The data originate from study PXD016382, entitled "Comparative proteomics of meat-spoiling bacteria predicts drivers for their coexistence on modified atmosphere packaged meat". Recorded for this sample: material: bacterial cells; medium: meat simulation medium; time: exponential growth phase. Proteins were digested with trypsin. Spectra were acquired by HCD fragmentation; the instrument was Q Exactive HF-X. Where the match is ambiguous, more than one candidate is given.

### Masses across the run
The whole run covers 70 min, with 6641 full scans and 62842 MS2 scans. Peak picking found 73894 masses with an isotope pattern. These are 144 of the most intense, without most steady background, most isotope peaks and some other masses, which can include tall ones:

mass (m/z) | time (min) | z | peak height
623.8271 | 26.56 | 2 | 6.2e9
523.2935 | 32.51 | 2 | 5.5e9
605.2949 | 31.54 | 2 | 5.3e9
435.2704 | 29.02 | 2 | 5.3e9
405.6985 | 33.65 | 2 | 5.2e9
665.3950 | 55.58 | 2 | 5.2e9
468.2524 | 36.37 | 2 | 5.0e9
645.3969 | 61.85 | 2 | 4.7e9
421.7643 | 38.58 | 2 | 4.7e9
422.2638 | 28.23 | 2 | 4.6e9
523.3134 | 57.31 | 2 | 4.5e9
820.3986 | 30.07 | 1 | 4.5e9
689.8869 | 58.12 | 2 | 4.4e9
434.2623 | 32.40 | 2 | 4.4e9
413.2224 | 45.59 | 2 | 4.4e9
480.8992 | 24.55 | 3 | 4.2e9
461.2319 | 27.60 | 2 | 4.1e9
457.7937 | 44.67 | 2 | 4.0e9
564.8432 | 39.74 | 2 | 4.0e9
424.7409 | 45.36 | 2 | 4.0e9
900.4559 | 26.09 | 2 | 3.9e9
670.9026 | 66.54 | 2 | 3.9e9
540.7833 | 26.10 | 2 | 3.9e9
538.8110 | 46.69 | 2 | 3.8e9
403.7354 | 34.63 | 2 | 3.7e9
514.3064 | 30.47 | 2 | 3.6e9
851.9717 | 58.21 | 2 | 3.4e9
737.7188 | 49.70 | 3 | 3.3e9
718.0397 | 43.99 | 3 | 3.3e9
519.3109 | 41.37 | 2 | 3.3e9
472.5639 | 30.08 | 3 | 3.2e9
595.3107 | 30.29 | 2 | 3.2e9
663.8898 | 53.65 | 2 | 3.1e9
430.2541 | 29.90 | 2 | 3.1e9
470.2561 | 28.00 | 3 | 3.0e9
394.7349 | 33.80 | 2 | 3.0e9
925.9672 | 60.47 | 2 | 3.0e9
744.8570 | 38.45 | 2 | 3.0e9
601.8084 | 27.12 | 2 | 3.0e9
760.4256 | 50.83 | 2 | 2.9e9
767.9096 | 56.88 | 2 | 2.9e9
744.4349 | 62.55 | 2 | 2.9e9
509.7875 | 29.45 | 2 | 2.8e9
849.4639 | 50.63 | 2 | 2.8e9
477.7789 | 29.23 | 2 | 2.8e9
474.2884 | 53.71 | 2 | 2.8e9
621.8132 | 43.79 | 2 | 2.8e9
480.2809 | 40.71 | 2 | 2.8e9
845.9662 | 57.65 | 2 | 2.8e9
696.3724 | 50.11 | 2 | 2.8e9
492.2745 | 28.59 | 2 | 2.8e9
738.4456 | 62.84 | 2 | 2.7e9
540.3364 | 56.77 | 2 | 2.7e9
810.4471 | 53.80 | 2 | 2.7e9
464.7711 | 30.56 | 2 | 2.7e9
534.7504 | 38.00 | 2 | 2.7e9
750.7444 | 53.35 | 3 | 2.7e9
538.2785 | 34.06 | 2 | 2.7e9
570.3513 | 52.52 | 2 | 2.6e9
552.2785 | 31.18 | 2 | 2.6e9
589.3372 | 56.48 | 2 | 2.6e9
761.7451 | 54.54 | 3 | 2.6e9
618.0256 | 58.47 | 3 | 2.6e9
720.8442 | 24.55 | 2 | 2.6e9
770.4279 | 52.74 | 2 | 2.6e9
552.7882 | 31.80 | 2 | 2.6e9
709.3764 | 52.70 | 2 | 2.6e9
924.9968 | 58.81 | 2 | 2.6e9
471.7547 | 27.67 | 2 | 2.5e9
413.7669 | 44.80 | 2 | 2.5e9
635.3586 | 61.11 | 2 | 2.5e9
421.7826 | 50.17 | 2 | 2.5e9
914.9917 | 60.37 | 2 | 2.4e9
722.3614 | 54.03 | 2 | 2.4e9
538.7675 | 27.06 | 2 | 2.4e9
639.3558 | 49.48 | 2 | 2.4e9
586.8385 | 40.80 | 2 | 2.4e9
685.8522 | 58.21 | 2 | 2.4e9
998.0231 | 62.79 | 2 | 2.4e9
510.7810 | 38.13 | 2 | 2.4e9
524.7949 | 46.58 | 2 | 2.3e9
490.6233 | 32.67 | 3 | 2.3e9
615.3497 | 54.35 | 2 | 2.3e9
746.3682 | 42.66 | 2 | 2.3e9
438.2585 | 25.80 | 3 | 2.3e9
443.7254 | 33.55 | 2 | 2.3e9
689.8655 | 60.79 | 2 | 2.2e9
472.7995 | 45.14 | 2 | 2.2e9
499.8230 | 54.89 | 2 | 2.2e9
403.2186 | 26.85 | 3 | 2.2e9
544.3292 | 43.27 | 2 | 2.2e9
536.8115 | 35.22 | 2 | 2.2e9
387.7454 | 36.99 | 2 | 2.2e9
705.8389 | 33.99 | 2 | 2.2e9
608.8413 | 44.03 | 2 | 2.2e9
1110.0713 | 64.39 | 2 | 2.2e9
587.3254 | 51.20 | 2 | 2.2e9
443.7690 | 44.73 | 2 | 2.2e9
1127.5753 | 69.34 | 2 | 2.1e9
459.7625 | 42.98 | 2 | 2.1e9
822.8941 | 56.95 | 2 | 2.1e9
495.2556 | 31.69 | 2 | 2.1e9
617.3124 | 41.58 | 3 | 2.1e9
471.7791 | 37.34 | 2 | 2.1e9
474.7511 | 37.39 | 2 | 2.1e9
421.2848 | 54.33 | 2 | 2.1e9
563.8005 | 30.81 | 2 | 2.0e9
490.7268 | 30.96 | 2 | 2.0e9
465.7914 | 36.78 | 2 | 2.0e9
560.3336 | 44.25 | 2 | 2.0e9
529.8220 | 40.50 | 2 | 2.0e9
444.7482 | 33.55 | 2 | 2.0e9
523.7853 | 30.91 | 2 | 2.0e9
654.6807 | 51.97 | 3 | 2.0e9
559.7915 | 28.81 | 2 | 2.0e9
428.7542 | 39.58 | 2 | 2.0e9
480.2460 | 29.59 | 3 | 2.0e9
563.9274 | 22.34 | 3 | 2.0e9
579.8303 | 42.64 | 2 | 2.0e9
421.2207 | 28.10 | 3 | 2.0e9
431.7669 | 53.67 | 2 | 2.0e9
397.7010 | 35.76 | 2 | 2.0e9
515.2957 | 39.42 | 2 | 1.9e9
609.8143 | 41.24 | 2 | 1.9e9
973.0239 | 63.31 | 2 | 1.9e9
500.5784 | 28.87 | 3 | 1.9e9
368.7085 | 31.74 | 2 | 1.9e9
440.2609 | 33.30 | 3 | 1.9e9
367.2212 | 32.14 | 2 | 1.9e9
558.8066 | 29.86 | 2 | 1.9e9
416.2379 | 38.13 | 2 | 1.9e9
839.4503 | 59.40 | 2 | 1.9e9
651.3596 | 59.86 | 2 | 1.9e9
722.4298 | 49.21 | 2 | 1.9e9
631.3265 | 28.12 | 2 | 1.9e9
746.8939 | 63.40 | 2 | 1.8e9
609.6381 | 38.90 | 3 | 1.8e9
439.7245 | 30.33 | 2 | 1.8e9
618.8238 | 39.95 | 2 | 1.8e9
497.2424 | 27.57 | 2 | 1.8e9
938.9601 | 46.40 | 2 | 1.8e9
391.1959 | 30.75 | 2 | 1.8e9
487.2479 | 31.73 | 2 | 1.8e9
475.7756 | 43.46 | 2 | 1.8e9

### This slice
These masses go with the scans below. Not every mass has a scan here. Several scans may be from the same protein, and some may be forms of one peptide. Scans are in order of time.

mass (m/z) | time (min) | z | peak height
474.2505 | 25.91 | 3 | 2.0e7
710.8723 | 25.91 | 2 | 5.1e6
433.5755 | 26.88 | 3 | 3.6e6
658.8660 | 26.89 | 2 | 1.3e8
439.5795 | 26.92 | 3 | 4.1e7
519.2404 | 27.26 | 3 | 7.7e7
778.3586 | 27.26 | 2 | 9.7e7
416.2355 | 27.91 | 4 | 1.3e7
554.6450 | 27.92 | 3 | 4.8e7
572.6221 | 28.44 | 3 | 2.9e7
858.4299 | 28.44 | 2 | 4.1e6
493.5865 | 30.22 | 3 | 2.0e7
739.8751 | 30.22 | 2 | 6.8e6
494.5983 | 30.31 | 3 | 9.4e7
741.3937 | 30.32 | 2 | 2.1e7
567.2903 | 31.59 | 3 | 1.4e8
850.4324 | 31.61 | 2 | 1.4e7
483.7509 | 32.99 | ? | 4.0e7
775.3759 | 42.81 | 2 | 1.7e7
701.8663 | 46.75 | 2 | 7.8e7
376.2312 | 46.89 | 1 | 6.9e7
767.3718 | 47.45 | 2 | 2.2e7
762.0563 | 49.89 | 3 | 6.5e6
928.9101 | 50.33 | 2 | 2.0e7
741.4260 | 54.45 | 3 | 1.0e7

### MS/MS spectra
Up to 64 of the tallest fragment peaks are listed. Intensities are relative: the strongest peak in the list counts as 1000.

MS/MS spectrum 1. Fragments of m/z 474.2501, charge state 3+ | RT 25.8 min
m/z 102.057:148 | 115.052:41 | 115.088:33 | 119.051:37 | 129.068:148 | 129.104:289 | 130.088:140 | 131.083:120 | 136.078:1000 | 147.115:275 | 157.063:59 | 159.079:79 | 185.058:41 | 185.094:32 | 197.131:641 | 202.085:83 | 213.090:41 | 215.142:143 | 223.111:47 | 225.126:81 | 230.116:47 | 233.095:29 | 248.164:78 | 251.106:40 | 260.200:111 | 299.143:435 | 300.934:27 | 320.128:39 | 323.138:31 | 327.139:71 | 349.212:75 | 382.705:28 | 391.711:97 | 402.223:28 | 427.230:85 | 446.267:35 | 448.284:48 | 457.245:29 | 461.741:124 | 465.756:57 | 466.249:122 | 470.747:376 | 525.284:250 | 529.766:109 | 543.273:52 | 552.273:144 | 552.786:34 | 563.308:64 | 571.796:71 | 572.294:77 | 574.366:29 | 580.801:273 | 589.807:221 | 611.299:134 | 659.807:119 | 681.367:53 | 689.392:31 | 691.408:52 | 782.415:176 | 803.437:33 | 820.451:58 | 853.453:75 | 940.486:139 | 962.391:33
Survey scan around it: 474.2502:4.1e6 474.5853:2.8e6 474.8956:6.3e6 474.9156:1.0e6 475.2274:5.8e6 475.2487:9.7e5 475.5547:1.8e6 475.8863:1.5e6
Proposed peptides: {"EIETQEKDVTTK": "99%"}
From: NlpC/P60 family protein (RAK27_03750, A0AAW9JR37)
Peak annotations:
ion	m/z
y1-H2O	129.104
y1	147.115
y10-H2O^2	580.801
y9^2	525.284
y10^2	589.807
a1	102.057
a2	215.142
y1-NH3	130.088
y8-NH3^2	466.249
b2-H2O	225.126
y2	248.164
y3	349.212
y5	563.308
y7	820.451
y8-H2O^2	465.756
y6	691.408
y4	448.284

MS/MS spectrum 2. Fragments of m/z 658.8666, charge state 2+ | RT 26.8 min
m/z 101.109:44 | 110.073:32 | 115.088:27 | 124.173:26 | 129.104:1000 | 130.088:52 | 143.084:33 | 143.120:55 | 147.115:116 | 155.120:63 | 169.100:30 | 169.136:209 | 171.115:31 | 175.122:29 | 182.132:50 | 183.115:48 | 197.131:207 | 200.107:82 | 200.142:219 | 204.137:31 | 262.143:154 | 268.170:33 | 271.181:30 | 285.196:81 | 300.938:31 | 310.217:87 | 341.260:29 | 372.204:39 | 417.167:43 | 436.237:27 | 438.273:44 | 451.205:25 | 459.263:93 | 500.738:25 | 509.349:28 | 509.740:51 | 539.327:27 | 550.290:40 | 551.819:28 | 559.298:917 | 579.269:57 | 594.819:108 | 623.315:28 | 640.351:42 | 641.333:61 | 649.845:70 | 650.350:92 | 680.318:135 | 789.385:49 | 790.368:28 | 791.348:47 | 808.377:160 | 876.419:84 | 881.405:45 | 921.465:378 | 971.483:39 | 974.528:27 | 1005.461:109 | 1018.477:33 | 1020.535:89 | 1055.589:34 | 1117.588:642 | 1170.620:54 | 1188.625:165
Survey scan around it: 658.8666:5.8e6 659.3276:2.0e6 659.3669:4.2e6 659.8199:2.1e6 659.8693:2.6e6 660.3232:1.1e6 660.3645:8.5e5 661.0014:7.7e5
Proposed peptides: {"KAPVLQTSTEDK": "99%"}
From: NlpC/P60 family protein (RAK27_03750, A0AAW9JR37)
Peak annotations:
ion	m/z
y1-H2O	129.104
y10^2	559.298
y10	1117.588
y8	921.465
b2	200.142
int. PV-CO	169.136
int. PV	197.131
y11	1188.625
y7	808.377
y2	262.143
y6	680.318
y1	147.115
y11^2	594.819
p-NH3^2	650.350
y9	1020.535
int. PVL	310.217
y5	579.269
b11	1170.620
y1-NH3	130.088
b2-H2O	182.132
b2-NH3	183.115
y7-NH3	791.348
int. PVLQ	438.273
a1	101.109
y10-H2O^2	550.290
b10	1055.589
int. APV	268.170
int. AP	169.100
b5	509.349
y7-H2O	790.368
int. PVLQT	539.327

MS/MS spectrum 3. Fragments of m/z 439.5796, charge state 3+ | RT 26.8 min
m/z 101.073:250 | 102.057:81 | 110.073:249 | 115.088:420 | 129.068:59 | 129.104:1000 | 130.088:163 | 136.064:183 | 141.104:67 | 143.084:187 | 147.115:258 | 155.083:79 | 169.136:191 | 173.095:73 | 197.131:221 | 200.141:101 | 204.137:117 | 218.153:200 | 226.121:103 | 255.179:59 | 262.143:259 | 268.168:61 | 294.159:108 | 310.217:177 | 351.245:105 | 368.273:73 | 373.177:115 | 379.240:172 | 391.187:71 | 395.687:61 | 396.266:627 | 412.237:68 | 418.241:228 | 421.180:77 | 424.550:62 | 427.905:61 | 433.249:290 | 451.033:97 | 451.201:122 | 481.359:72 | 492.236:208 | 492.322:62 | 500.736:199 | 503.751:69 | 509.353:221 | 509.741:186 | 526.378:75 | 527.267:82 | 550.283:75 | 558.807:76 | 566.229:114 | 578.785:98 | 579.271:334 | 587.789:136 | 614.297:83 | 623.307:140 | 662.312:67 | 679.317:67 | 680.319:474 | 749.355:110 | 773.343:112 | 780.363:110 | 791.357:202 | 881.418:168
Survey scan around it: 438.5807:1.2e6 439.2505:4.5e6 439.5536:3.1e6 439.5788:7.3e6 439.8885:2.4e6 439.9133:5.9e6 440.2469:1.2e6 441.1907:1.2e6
The same neutral mass as scan 2, at another charge and at about the same time. The peaks in common include that scan's b2, b5, y1, y2, y5 and y6.
Proposed peptides: {"KAPVLQTSTEDK": "99%"}
From: NlpC/P60 family protein (RAK27_03750, A0AAW9JR37)
Peak annotations:
ion	m/z
y1-H2O	129.104
b4	396.266
y6	680.319
y5	579.271
y2	262.143
y1	147.115
imm. Q	101.073
b5	509.353
y4	492.236
y7-NH3	791.357
int. PVL	310.217
b4-NH3	379.240
y1-NH3	130.088
y3-H2O	373.177
b2	200.141
imm. E	102.057
a4	368.273
a5	481.359
y3	391.187
y6-H2O	662.312
b5-NH3	492.322
y7-H2O^2	395.687
int. APV	268.168
b5^2	255.179

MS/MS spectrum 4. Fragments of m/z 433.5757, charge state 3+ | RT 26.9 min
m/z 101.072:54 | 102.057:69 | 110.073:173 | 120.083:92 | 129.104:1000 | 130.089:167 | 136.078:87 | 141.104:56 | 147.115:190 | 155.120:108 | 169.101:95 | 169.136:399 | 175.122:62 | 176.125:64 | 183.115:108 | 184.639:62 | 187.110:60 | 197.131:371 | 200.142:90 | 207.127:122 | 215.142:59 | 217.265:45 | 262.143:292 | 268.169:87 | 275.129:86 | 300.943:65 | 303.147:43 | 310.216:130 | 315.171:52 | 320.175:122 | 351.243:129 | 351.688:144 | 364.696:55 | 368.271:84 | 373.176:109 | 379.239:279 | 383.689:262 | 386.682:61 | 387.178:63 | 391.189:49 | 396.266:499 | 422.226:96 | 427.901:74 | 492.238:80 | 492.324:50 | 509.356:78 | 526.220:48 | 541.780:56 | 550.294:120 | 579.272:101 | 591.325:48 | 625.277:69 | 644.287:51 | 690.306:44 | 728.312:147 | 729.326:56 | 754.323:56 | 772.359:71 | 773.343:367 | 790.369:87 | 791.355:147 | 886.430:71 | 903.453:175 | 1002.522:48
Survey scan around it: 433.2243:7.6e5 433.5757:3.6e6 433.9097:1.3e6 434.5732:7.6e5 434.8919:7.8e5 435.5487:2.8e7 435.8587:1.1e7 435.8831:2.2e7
Against scan 3, the neutral mass is about 18.01 Da lighter. Shared peaks include scan 3's b2, b4, b5, y1, y2, y3, y4 and y5.
Proposed peptides: {"KAPVLQT(-18.01)STEDK": "85%"}
From: NlpC/P60 family protein (RAK27_03750, A0AAW9JR37)
Peak annotations:
ion	m/z
y1-H2O	129.104
b4	396.266
y7-NH3	773.343
y2	262.143
b4-NH3	379.239
y1	147.115
y8	903.453
y1-NH3	130.089
int. PVL	310.216
y10^2	550.294
y3-H2O	373.176
b2-NH3	183.115
y5	579.272
b2	200.142
y7	790.369
int. APV	268.169
a4	368.271
y4	492.238
b5	509.356
p-NH3^3	427.901
y7-H2O	772.359
y8-NH3	886.430
imm. E	102.057
y7-NH3^2	387.178
y7-H2O^2	386.682
y10-NH3^2	541.780
imm. Q	101.072
b5-NH3	492.324
y3	391.189
y9	1002.522

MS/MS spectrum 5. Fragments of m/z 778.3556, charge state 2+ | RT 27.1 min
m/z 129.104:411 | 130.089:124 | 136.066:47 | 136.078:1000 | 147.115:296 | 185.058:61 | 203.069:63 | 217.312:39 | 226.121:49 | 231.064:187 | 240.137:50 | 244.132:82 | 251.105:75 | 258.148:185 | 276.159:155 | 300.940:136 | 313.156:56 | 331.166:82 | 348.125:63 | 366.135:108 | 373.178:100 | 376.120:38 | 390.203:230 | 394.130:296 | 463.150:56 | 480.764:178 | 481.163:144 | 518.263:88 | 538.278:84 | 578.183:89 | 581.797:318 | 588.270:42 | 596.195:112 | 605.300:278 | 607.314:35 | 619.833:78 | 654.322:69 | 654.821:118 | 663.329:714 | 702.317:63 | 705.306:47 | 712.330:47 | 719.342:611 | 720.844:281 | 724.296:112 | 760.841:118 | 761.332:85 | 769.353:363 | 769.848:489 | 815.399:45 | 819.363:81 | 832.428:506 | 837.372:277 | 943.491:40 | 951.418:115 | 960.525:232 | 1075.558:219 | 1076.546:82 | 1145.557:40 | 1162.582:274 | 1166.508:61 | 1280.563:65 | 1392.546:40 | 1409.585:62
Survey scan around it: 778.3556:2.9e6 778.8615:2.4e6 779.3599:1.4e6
Proposed peptides: {"DDYSDKINSQNEK": "99%"}
From: NlpC/P60 family protein (RAK27_03750, A0AAW9JR37)
Peak annotations:
ion	m/z
imm. Y	136.078
y11^2	663.329
y6	719.342
y7	832.428
p-NH3^2	769.848
y1-H2O	129.104
p-H2O^2	769.353
y10^2	581.797
y1	147.115
b3	394.130
y12^2	720.844
y5	605.300
b7	837.372
y10	1162.582
y8	960.525
y3	390.203
y9	1075.558
b2	231.064
y2-H2O	258.148
y8^2	480.764
y2	276.159
b4	481.163
y1-NH3	130.089
y11-NH3^2	654.821
b8	951.418
b5	596.195
a3	366.135
y3-NH3	373.178
b5-H2O	578.183
y4	518.263
y9^2	538.278
int. SDK	331.166
int. DK	244.132
b7-H2O	819.363
int. YS	251.105
y11-H2O^2	654.322
b11	1280.563
a2	203.069
y6-NH3	702.317
b10	1166.508
b4-H2O	463.150
int. SDK-H2O	313.156
b12^2	705.306
y12-NH3^2	712.330
y7-NH3	815.399
y5-NH3	588.270
y10-NH3	1145.557
y8-NH3	943.491
b3-H2O	376.120

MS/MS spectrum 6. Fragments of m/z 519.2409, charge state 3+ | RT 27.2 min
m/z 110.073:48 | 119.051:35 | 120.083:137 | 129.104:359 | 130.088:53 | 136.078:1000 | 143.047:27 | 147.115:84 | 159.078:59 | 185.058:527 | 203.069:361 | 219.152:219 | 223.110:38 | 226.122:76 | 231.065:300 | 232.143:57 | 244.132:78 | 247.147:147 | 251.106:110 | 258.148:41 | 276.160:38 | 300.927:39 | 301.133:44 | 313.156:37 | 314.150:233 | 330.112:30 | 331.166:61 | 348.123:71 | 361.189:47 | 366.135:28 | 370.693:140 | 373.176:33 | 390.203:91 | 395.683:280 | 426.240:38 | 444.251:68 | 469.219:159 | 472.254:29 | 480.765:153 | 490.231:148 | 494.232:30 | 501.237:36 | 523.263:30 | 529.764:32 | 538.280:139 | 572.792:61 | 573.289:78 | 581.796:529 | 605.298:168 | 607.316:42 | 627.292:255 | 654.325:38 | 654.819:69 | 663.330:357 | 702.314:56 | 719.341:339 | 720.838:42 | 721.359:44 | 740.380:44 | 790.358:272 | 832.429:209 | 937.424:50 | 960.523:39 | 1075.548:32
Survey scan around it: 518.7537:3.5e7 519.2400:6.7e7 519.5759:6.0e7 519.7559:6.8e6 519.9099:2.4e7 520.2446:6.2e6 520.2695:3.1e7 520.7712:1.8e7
The same neutral mass as scan 5, in a different charge state and at about the same time. The peaks in common include that scan's y7, y8, y8^2, y9, y9^2, y10^2, y11^2 and y12^2.
Proposed peptides: {"DDYSDKINSQNEK": "99%"}
From: NlpC/P60 family protein (RAK27_03750, A0AAW9JR37)
Peak annotations:
ion	m/z
imm. Y	136.078
y10^2	581.796
a2	203.069
y1-H2O	129.104
y11^2	663.330
y6	719.341
b2	231.065
y7	832.429
y5	605.298
y8^2	480.765
y9^2	538.280
int. YS	251.106
y3	390.203
y1	147.115
y10-NH3^2	573.289
int. DK	244.132
y11-NH3^2	654.819
int. SDKI	444.251
int. SDK	331.166
y10-H2O^2	572.792
y6-NH3	702.314
y1-NH3	130.088
y12^2	720.838
y2-H2O	258.148
y8	960.523
int. YS-CO	223.110
y2	276.160
y11-H2O^2	654.325
int. SDK-H2O	313.156
y4-NH3	501.237
y3-NH3	373.176
y9	1075.548
y9-NH3^2	529.764
int. YSDK	494.232
y8-NH3^2	472.254
a3	366.135

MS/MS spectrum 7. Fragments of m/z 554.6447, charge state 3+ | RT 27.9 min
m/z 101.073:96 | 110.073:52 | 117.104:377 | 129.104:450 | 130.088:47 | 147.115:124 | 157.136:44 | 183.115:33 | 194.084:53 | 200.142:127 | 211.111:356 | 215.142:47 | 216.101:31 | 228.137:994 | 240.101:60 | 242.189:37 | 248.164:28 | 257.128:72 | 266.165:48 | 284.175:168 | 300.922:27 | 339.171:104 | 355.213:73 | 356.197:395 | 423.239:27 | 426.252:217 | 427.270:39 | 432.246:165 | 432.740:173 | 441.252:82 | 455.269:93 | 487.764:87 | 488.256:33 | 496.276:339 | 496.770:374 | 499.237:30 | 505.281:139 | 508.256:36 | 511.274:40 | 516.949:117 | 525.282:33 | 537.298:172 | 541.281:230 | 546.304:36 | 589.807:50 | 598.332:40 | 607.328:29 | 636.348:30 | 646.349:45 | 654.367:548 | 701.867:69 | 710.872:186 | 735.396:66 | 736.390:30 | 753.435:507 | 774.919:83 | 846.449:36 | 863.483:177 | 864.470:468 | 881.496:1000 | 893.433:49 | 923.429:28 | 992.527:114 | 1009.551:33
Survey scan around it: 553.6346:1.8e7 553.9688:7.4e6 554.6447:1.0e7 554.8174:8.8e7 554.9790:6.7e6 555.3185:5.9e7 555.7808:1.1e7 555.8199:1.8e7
Compared with scan 1, this peptide measures about 241.18 Da heavier. Shared peaks include that scan's y1, y2, y9^2 and y10^2.
Proposed peptides: {"IKEIETQEKDVTTK": "90%"}
From: NlpC/P60 family protein (RAK27_03750, A0AAW9JR37)
Peak annotations:
ion	m/z
y1-H2O	129.104
y12^2	710.872
y1	147.115
y13^3	516.949
imm. Q	101.073
y13^2	774.919
y12-H2O^2	701.867
y10^2	589.807
y1-NH3	130.088
y11^2	646.349
b2	242.189
y9^2	525.282
y2	248.164
Probably co-isolated: VQQVLDAAHK, 2+, precursor 554.82. Ions: b2 228.137, y2 284.175, y3 355.213, b3 356.197, y4 426.252, b4 455.269, y5 541.281, y6 654.367, y7 753.435, y8 881.496, y9 1009.551

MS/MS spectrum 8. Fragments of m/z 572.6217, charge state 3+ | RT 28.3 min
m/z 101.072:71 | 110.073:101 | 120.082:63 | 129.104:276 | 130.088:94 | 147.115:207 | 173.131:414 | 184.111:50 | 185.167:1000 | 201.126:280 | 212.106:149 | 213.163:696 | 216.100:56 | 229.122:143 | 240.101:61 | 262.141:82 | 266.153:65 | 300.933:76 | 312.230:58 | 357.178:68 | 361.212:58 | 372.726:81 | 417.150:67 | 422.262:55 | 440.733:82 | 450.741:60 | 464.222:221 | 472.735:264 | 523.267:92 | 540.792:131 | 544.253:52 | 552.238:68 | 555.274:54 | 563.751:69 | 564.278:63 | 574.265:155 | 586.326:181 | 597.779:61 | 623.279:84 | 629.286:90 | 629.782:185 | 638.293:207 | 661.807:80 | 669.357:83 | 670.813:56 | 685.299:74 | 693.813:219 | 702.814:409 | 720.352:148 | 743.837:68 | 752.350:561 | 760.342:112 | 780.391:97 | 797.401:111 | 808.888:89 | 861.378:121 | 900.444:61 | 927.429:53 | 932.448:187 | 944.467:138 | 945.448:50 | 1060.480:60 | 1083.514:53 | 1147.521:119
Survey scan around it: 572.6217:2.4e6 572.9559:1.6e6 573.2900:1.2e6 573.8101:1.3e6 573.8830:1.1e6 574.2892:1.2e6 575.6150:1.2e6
Proposed peptides: {"VLVEQSQATHAEM(+15.99)EK": "99%"}
From: NlpC/P60 family protein (RAK27_03750, A0AAW9JR37)
Peak annotations:
ion	m/z
a2	185.167
b2	213.163
y13^2	752.350
y12^2	702.814
int. VE-CO	201.126
y1-H2O	129.104
y12-H2O^2	693.813
y11^2	638.293
y1	147.115
y11-NH3^2	629.782
y10^2	574.265
y13-CH4SO^2	720.352
int. VE	229.122
y7	861.378
y10	1147.521
y6	760.342
imm. H	110.073
y1-NH3	130.088
y11-H2O^2	629.286
y14^2	808.888
y5	623.279
imm. Q	101.072
y13-NH3^2	743.837
y4	552.238
y9	1060.480
b3	312.230
y12-CH4SO^2	670.813
int. QS	216.100
y10-CH4SO	1083.514

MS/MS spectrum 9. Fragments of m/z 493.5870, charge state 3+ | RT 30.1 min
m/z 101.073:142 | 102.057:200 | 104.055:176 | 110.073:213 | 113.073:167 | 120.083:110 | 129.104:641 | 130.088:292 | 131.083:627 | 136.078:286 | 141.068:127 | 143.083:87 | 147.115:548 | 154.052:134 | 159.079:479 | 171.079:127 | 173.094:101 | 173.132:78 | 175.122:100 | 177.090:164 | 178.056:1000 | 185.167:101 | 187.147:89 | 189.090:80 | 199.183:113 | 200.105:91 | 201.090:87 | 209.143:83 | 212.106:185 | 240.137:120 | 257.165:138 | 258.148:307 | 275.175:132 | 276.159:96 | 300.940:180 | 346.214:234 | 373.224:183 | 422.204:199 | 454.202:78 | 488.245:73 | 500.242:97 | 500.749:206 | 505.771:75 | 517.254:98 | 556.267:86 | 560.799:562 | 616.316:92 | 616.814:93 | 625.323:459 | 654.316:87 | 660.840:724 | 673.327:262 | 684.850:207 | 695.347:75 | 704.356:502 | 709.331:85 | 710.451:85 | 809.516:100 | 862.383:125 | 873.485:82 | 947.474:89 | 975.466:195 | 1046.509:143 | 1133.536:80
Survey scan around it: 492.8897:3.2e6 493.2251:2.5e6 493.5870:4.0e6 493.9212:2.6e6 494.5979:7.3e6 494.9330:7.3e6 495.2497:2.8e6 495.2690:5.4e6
Proposed peptides: {"ASAEGERDGFIAQK": "99%"}
From: NlpC/P60 family protein (RAK27_03750, A0AAW9JR37)
Peak annotations:
ion	m/z
y12^2	660.840
y1-H2O	129.104
a2	131.083
y10^2	560.799
y1	147.115
y13^2	704.356
b2	159.079
y11^2	625.323
y2-NH3	258.148
y1-NH3	130.088
y3	346.214
imm. E	102.057
b3-H2O	212.106
imm. Q	101.073
y2-H2O	257.165
y2	275.175
b2-H2O	141.068
imm. F	120.083
int. AE-CO	173.094
y11-NH3^2	616.814
y11-H2O^2	616.316
int. AQ	200.105
int. AE	201.090
b11	1133.536
y13-H2O^2	695.347

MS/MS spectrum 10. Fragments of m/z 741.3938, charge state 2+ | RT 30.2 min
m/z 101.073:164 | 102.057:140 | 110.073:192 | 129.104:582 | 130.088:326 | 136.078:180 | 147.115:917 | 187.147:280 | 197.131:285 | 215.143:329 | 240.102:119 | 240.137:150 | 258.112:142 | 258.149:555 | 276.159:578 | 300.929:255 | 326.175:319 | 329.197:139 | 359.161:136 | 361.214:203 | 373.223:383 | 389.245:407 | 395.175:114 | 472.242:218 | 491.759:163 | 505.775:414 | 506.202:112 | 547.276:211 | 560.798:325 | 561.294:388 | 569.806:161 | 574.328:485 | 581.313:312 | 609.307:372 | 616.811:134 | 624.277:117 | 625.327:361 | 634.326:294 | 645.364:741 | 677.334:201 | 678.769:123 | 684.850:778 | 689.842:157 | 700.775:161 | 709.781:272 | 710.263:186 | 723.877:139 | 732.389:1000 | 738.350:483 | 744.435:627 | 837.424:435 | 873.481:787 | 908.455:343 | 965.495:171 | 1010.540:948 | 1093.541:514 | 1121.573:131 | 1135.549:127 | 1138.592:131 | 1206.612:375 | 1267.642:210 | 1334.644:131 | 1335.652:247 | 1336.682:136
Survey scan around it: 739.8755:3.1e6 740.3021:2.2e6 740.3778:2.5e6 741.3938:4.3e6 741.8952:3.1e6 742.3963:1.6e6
Proposed peptides: {"LTEQHEVAGQLEK": "99%"}
From: NlpC/P60 family protein (RAK27_03750, A0AAW9JR37)
Peak annotations:
ion	m/z
p-H2O^2	732.389
y9	1010.540
y1	147.115
y8	873.481
y12^2	684.850
y6	645.364
y7	744.435
y1-H2O	129.104
y2	276.159
y2-H2O	258.149
b10	1093.541
y5	574.328
b6	738.350
b7	837.424
y9^2	505.775
y3	389.245
y10-NH3^2	561.294
b11	1206.612
b5	609.307
y11-H2O^2	625.327
b8	908.455
b2	215.143
y1-NH3	130.088
y10-H2O^2	560.798
b3-H2O	326.175
a5	581.313
y11^2	634.326
b2-H2O	197.131
a2	187.147
b4	472.242
b10^2	547.276
y11	1267.642
imm. H	110.073
imm. Q	101.073
y10^2	569.806
int. EQ	258.112
imm. E	102.057
int. TEQ	359.161
y10	1138.592
y10-NH3	1121.573
int. EQ-H2O	240.102
int. EQH	395.175

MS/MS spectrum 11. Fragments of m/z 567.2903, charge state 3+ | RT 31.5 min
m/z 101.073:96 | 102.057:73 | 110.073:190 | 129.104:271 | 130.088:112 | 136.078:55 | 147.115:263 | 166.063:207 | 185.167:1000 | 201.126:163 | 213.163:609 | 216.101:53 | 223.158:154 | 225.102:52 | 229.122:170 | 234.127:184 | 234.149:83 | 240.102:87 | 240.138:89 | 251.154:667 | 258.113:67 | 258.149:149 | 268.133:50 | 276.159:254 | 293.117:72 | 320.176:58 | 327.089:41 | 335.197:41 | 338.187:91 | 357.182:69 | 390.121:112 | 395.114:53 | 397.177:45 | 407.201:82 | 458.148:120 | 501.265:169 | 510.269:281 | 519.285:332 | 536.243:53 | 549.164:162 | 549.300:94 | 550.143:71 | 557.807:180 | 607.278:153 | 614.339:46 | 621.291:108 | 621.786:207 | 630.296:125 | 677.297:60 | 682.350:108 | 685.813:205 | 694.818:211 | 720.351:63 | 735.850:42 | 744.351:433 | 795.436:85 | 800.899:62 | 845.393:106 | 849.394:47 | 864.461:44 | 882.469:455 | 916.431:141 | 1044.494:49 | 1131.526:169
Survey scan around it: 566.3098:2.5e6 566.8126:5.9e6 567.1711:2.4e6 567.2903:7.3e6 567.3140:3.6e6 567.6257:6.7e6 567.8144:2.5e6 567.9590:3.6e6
Relative to scan 8, the neutral mass is about 15.99 Da lighter. The peaks in common include scan 8's b2 and y1. Moved by the same mass: scan 8's y4 to 536.243, y5 to 607.278, y7 to 845.393, y9 to 1044.494, y10 to 1131.526.
Proposed peptides: {"VLVEQSQATHAEMEK": "99%"}
From: NlpC/P60 family protein (RAK27_03750, A0AAW9JR37)
Peak annotations:
ion	m/z
a2	185.167
b2	213.163
y13^2	744.351
y1-H2O	129.104
y1	147.115
y2	276.159
y12^2	694.818
y11-NH3^2	621.786
y12-H2O^2	685.813
imm. H	110.073
int. VE	229.122
y10	1131.526
int. VE-CO	201.126
y5	607.278
y2-H2O	258.149
y8	916.431
y11^2	630.296
y1-NH3	130.088
y11-H2O^2	621.291
y7	845.393
imm. Q	101.073
int. EQ-H2O	240.102
y3	407.201
imm. E	102.057
int. VEQ	357.182
int. EQ	258.113
y14^2	800.899
y4	536.243
int. QS	216.101
y9	1044.494
Probably co-isolated: LHSLYPSTSK, 2+, precursor 566.81. Ions: y2 234.149, b2 251.154, y3 335.197, b3 338.187, y5 519.285, b5 614.339, y6 682.350, y7 795.436, y8 882.469

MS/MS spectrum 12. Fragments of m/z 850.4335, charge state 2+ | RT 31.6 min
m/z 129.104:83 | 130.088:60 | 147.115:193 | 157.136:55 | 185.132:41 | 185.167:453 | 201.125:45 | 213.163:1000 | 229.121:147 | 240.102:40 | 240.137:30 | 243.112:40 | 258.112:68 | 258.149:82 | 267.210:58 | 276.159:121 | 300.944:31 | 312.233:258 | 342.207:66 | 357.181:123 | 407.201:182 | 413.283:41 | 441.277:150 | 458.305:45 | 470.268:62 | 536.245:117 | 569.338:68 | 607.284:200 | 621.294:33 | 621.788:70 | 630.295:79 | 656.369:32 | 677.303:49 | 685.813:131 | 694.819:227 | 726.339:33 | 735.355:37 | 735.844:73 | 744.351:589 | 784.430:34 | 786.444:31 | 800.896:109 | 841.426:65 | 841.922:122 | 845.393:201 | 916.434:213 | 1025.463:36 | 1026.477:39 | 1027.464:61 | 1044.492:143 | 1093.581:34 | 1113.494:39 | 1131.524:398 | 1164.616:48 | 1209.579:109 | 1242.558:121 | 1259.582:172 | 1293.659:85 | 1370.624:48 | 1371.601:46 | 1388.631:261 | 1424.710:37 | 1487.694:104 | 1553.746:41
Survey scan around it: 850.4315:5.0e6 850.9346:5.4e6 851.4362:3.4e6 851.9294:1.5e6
Same neutral mass as scan 11, in a different charge state and at about the same time. Recurring here: scan 11's y7, y8, y9, y10, y11^2, y12^2, y13^2 and y14^2.
Proposed peptides: {"VLVEQSQATHAEMEK": "99%"}
From: NlpC/P60 family protein (RAK27_03750, A0AAW9JR37)
Peak annotations:
ion	m/z
b2	213.163
y13^2	744.351
a2	185.167
y10	1131.524
y12	1388.631
b3	312.233
y12^2	694.819
y8	916.434
y7	845.393
y5	607.284
y1	147.115
y3	407.201
y11	1259.582
b4	441.277
int. VE	229.121
y9	1044.492
y12-H2O^2	685.813
int. VEQ	357.181
p-NH3^2	841.922
y2	276.159
y11-NH3	1242.558
y4	536.245
y14^2	800.896
y13	1487.694
b12	1293.659
y1-H2O	129.104
y2-H2O	258.149
y11^2	630.295
y13-NH3^2	735.844
y11-NH3^2	621.788
int. EQ	258.112
b5	569.338
int. LVE	342.207
p-H2O^2	841.426
int. LVEQ	470.268
y9-NH3	1027.464
y1-NH3	130.088
y12-H2O	1370.624
b11	1164.616
y12-NH3	1371.601
int. VE-CO	201.125
a4	413.283
b14	1553.746
int. EQ-H2O	240.102
y9-H2O	1026.477
b13	1424.710
b7	784.430
b10	1093.581
y6-H2O	726.339
y11-H2O^2	621.294
b6	656.369

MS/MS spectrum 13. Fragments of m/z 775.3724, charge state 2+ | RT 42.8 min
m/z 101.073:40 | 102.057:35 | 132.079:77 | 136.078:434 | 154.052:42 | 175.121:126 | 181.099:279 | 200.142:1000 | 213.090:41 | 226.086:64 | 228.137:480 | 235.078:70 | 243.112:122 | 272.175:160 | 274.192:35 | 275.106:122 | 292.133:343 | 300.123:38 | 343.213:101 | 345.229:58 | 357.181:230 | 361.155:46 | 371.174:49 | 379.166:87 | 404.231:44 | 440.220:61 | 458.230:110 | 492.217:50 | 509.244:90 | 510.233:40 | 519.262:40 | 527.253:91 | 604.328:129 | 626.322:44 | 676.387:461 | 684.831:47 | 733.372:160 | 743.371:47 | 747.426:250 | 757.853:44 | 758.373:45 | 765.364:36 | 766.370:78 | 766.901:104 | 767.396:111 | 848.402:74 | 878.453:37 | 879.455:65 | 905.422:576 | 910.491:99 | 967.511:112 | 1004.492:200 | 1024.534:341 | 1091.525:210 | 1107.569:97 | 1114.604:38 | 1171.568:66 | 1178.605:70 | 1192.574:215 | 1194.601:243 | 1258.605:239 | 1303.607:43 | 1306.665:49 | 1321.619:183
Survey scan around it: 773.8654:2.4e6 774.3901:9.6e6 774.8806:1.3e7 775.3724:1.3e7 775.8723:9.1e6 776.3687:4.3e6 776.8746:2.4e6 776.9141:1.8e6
Proposed peptides: {"YQSM(+15.99)GGYAPSFAVR": "99%"}
From: NlpC/P60 family protein (RAK27_03750, A0AAW9JR37)
Peak annotations:
ion	m/z
y6	676.387
imm. Y	136.078
b2	292.133
y10	1024.534
y7	747.426
y12-CH4SO	1194.601
y12	1258.605
y1	175.121
b2-NH3	275.106
y9	967.511
y8	910.491
y11-CH4SO	1107.569
b3	379.166
p-H2O^2	766.370
y11	1171.568
y3	345.229
y13-H2O^2	684.831
p-CH4SO^2	743.371
b3-H2O	361.155
imm. Q	101.073
y2	274.192

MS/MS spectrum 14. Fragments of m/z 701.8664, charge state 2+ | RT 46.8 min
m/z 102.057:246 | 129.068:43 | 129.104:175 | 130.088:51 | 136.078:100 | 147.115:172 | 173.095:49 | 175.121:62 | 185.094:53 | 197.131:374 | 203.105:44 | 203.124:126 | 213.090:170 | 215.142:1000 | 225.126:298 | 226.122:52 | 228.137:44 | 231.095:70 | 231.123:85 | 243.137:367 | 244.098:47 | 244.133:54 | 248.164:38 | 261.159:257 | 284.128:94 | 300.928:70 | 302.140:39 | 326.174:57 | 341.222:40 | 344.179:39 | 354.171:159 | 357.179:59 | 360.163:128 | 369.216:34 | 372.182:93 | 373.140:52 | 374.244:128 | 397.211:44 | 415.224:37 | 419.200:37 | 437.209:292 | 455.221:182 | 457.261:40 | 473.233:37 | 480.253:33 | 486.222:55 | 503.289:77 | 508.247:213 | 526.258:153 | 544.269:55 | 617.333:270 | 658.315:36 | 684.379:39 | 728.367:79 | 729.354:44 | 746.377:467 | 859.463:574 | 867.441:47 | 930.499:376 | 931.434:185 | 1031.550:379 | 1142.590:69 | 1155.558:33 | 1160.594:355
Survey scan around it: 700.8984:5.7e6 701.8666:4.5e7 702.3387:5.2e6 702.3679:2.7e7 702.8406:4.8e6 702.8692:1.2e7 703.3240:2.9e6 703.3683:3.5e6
Proposed peptides: {"EIETQEKD(-18.01)VTTK": "15%", "EIETQEKDVT(-18.01)TK": "15%", "EIETQE(-18.01)KDVTTK": "5%"}
The fragments leave the site open.
From: NlpC/P60 family protein (RAK27_03750, A0AAW9JR37), if the peptide is right
Peak annotations, taking the likeliest candidate:
ion	m/z
a2	215.142
y9	1031.550
y8	930.499
b2	243.137
y10	1160.594
b2-H2O	225.126
a1	102.057
b4-H2O	455.221
y1-H2O	129.104
y1	147.115
b3-H2O	354.171
b3	372.182
y10-H2O	1142.590
int. TT-H2O	185.094
int. KD(-18.01)	226.122
y1-NH3	130.088
int. TT	203.105
y2	248.164
b4	473.233
b10	1155.558

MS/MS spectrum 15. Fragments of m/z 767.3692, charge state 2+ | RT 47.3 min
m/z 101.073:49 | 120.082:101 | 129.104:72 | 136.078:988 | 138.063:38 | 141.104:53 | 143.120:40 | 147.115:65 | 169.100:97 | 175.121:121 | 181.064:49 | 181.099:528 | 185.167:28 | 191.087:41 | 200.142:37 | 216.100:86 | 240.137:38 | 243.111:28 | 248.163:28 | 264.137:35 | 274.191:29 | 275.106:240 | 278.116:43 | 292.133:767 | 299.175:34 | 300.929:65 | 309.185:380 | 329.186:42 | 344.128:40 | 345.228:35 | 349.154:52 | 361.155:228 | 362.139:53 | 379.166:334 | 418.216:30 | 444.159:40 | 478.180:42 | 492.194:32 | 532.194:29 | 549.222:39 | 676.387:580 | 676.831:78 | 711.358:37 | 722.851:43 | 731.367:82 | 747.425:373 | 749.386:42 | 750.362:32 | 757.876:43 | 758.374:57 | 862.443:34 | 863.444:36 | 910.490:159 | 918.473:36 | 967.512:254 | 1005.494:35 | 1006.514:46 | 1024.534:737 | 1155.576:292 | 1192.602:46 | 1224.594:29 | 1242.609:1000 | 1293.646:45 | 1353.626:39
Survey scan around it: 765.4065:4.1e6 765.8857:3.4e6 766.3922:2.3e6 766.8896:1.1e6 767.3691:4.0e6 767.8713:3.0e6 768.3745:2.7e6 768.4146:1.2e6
Against scan 13, this peptide measures about 16.01 Da lighter. Shared peaks include scan 13's y1, y2, y3, y6, y7, y8, y9 and y10. Moved by the same mass: that scan's y11 to 1155.576, y12 to 1242.609.
Proposed peptides: {"YQSMGGYAPSFAVR": "99%"}
From: NlpC/P60 family protein (RAK27_03750, A0AAW9JR37)
Peak annotations:
ion	m/z
y12	1242.609
imm. Y	136.078
b2	292.133
y10	1024.534
y6	676.387
y7	747.425
b3	379.166
y11	1155.576
y9	967.512
b2-NH3	275.106
b3-H2O	361.155
y8	910.490
y1	175.121
imm. F	120.082
int. AP	169.100
int. QS	216.100
y13-H2O^2	676.831
b3-NH3	362.139
int. AP-CO	141.104
int. GGYA	349.154
imm. Q	101.073
y10-H2O	1006.514
int. GGY	278.116
b5-H2O	549.222
a2	264.137
y3	345.228
b4-H2O	492.194
y2	274.191
y12-H2O	1224.594

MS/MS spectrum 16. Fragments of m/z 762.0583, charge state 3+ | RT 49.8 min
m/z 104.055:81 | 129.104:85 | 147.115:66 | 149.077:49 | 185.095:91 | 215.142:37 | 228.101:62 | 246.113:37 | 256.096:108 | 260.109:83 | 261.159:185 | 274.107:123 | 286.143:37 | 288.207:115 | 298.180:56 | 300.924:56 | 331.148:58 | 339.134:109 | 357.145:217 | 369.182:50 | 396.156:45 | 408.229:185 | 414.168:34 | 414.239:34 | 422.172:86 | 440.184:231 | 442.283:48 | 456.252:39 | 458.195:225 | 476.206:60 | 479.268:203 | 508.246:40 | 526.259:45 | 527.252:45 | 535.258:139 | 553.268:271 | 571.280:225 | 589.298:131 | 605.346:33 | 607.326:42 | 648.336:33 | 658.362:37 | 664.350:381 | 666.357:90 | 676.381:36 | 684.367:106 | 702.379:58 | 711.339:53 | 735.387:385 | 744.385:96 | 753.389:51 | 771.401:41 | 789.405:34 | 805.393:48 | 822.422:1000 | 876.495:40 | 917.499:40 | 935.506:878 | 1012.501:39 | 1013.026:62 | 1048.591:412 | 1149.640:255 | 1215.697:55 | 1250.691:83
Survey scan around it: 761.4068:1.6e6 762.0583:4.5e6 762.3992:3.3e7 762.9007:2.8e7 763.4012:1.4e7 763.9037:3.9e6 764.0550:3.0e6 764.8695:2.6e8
Proposed peptides: {"MQAVANEHGMPLEISAYPVAR": "90%"}
From: PTS sugar transporter subunit IIB (RAK27_09575, A0AAW9JTL8)
Peak annotations:
ion	m/z
b2	260.109
imm. M	104.055
y19^2	1013.026
y13^2	702.379
b3	331.148
y11	1215.697
y4	442.283
y8	876.495
y6	676.381
y5	605.346
Probably co-isolated: DGTTTLLSAGQAFNK, 2+, precursor 762.40. Ions: y1 147.115, y2 261.159, b3 274.107, y3 408.229, b5 476.206, y4 479.268, y5 607.326, y6 664.350, y7 735.387, b8 789.405, y8 822.422, y9 935.506, y10 1048.591, y11 1149.640, y12 1250.691

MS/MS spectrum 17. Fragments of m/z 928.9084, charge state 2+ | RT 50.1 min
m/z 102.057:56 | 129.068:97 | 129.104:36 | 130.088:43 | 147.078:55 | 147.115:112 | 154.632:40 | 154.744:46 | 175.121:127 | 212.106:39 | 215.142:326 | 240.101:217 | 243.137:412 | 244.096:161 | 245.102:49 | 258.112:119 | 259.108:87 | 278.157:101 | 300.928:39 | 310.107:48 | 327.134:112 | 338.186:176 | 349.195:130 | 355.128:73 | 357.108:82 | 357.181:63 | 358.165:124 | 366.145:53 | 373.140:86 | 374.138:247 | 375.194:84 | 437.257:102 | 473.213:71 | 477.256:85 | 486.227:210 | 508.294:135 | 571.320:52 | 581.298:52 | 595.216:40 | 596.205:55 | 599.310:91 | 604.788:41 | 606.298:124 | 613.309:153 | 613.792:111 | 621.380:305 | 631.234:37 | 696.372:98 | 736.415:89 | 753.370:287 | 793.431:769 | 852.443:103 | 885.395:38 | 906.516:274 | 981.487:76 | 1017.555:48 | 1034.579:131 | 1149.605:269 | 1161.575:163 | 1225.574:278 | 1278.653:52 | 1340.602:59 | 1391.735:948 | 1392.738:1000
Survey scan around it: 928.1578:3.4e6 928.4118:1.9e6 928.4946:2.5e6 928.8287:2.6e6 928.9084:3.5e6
Proposed peptides: {"EQSGNDPM(+15.99)EVFEQAMK at M+1": "90%"}
From: Small ribosomal subunit protein uS7 (rpsG, A0AAW9K409)
Peak annotations:
ion	m/z
y6	753.370
y10	1225.574
b2-H2O	240.101
y10-CH4SO	1161.575
y3	349.195
y5	606.298
b2	258.112
y1	147.115
b3-H2O	327.134
y7	852.443
y2	278.157
y4	477.256
y8	981.487
y11	1340.602
a1	102.057
y1-NH3	130.088
b6	631.234
y1-H2O	129.104

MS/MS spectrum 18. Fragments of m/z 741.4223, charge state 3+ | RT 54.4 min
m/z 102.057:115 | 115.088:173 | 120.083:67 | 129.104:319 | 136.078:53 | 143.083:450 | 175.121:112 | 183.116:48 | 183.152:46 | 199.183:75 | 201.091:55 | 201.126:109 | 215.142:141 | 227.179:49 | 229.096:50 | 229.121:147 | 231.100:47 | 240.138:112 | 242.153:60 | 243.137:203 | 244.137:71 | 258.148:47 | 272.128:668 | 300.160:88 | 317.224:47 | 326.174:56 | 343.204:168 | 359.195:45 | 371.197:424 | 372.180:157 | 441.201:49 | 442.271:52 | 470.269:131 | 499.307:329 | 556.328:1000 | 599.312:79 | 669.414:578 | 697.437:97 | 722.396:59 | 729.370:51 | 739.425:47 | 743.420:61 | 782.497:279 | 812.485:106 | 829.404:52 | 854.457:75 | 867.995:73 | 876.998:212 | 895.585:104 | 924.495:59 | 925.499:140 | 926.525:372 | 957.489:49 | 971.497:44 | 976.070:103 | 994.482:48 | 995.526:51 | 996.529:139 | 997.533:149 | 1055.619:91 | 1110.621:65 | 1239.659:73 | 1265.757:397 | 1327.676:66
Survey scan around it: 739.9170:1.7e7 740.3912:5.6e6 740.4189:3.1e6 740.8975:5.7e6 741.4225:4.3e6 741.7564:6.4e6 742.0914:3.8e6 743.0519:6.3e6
Proposed peptides: {"AAEVVETEKPIC(+57.02)ILLGPQVR": "99%"}
From: PTS sugar transporter subunit IIB (RAK27_09575, A0AAW9JTL8)
Peak annotations:
ion	m/z
y5	556.328
b3	272.128
y6	669.414
b2	143.083
b4	371.197
y11	1265.757
y4	499.307
y7	782.497
y15^2	876.998
a2	115.088
a4	343.204
int. EV	229.121
b5	470.269
imm. E	102.057
y1	175.121
int. EK-H2O	240.138
int. EV-CO	201.126
y14^2	812.485
y8	895.585
y17^2	976.070
y12^2	697.437
y9	1055.619
int. AEV	300.160
b6	599.312
int. IL-CO	199.183
y15-H2O^2	867.995
b12	1327.676
int. AE	201.091
b8	829.404
a5	442.271
int. IL	227.179
int. EK	258.148
int. ET	231.100
int. TEK	359.195

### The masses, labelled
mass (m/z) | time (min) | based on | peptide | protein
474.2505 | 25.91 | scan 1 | EIETQEKDVTTK | NlpC/P60 family protein (A0AAW9JR37)
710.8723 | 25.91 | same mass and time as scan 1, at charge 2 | EIETQEKDVTTK | NlpC/P60 family protein (A0AAW9JR37)
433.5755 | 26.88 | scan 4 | KAPVLQT(-18.01)STEDK | NlpC/P60 family protein (A0AAW9JR37)
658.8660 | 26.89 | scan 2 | KAPVLQTSTEDK | NlpC/P60 family protein (A0AAW9JR37)
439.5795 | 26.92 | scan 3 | KAPVLQTSTEDK | NlpC/P60 family protein (A0AAW9JR37)
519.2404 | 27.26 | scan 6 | DDYSDKINSQNEK | NlpC/P60 family protein (A0AAW9JR37)
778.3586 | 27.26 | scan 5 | DDYSDKINSQNEK | NlpC/P60 family protein (A0AAW9JR37)
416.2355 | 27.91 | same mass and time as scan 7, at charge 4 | IKEIETQEKDVTTK | NlpC/P60 family protein (A0AAW9JR37)
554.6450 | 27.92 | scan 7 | IKEIETQEKDVTTK | NlpC/P60 family protein (A0AAW9JR37)
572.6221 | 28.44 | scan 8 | VLVEQSQATHAEM(+15.99)EK | NlpC/P60 family protein (A0AAW9JR37)
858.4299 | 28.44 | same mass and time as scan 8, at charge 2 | VLVEQSQATHAEM(+15.99)EK | NlpC/P60 family protein (A0AAW9JR37)
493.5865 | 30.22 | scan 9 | ASAEGERDGFIAQK | NlpC/P60 family protein (A0AAW9JR37)
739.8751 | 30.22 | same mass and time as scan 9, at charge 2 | ASAEGERDGFIAQK | NlpC/P60 family protein (A0AAW9JR37)
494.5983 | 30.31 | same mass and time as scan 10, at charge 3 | LTEQHEVAGQLEK | NlpC/P60 family protein (A0AAW9JR37)
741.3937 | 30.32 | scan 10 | LTEQHEVAGQLEK | NlpC/P60 family protein (A0AAW9JR37)
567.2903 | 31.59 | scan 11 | VLVEQSQATHAEMEK | NlpC/P60 family protein (A0AAW9JR37)
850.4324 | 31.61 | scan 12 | VLVEQSQATHAEMEK | NlpC/P60 family protein (A0AAW9JR37)
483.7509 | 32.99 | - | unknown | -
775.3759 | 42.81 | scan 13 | YQSM(+15.99)GGYAPSFAVR | NlpC/P60 family protein (A0AAW9JR37)
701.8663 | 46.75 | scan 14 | EIETQEKD(-18.01)VTTK (only a guess) | NlpC/P60 family protein (A0AAW9JR37), if the peptide is right
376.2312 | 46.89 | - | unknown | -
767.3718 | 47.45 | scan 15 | YQSMGGYAPSFAVR | NlpC/P60 family protein (A0AAW9JR37)
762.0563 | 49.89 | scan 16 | MQAVANEHGMPLEISAYPVAR | PTS sugar transporter subunit IIB (A0AAW9JTL8)
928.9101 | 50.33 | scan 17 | EQSGNDPM(+15.99)EVFEQAMK at M+1 | rpsG
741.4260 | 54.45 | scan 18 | AAEVVETEKPIC(+57.02)ILLGPQVR | PTS sugar transporter subunit IIB (A0AAW9JTL8)

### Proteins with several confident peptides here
- Scans 1, 2, 3, 4, 5, 6, 7, 8, 9, 10, 11, 12, 13 and 15: 8 peptides of NlpC/P60 family protein (RAK27_03750, A0AAW9JR37). These scans cover residues 28-54, 71-85, 172-184, 208-221, 240-251 and 381-394 of its 397 residues. Scan 14 may belong here too.
- Scans 16 and 18: 2 peptides of PTS sugar transporter subunit IIB (RAK27_09575, A0AAW9JTL8). These scans cover residues 23-63 of its 109 residues.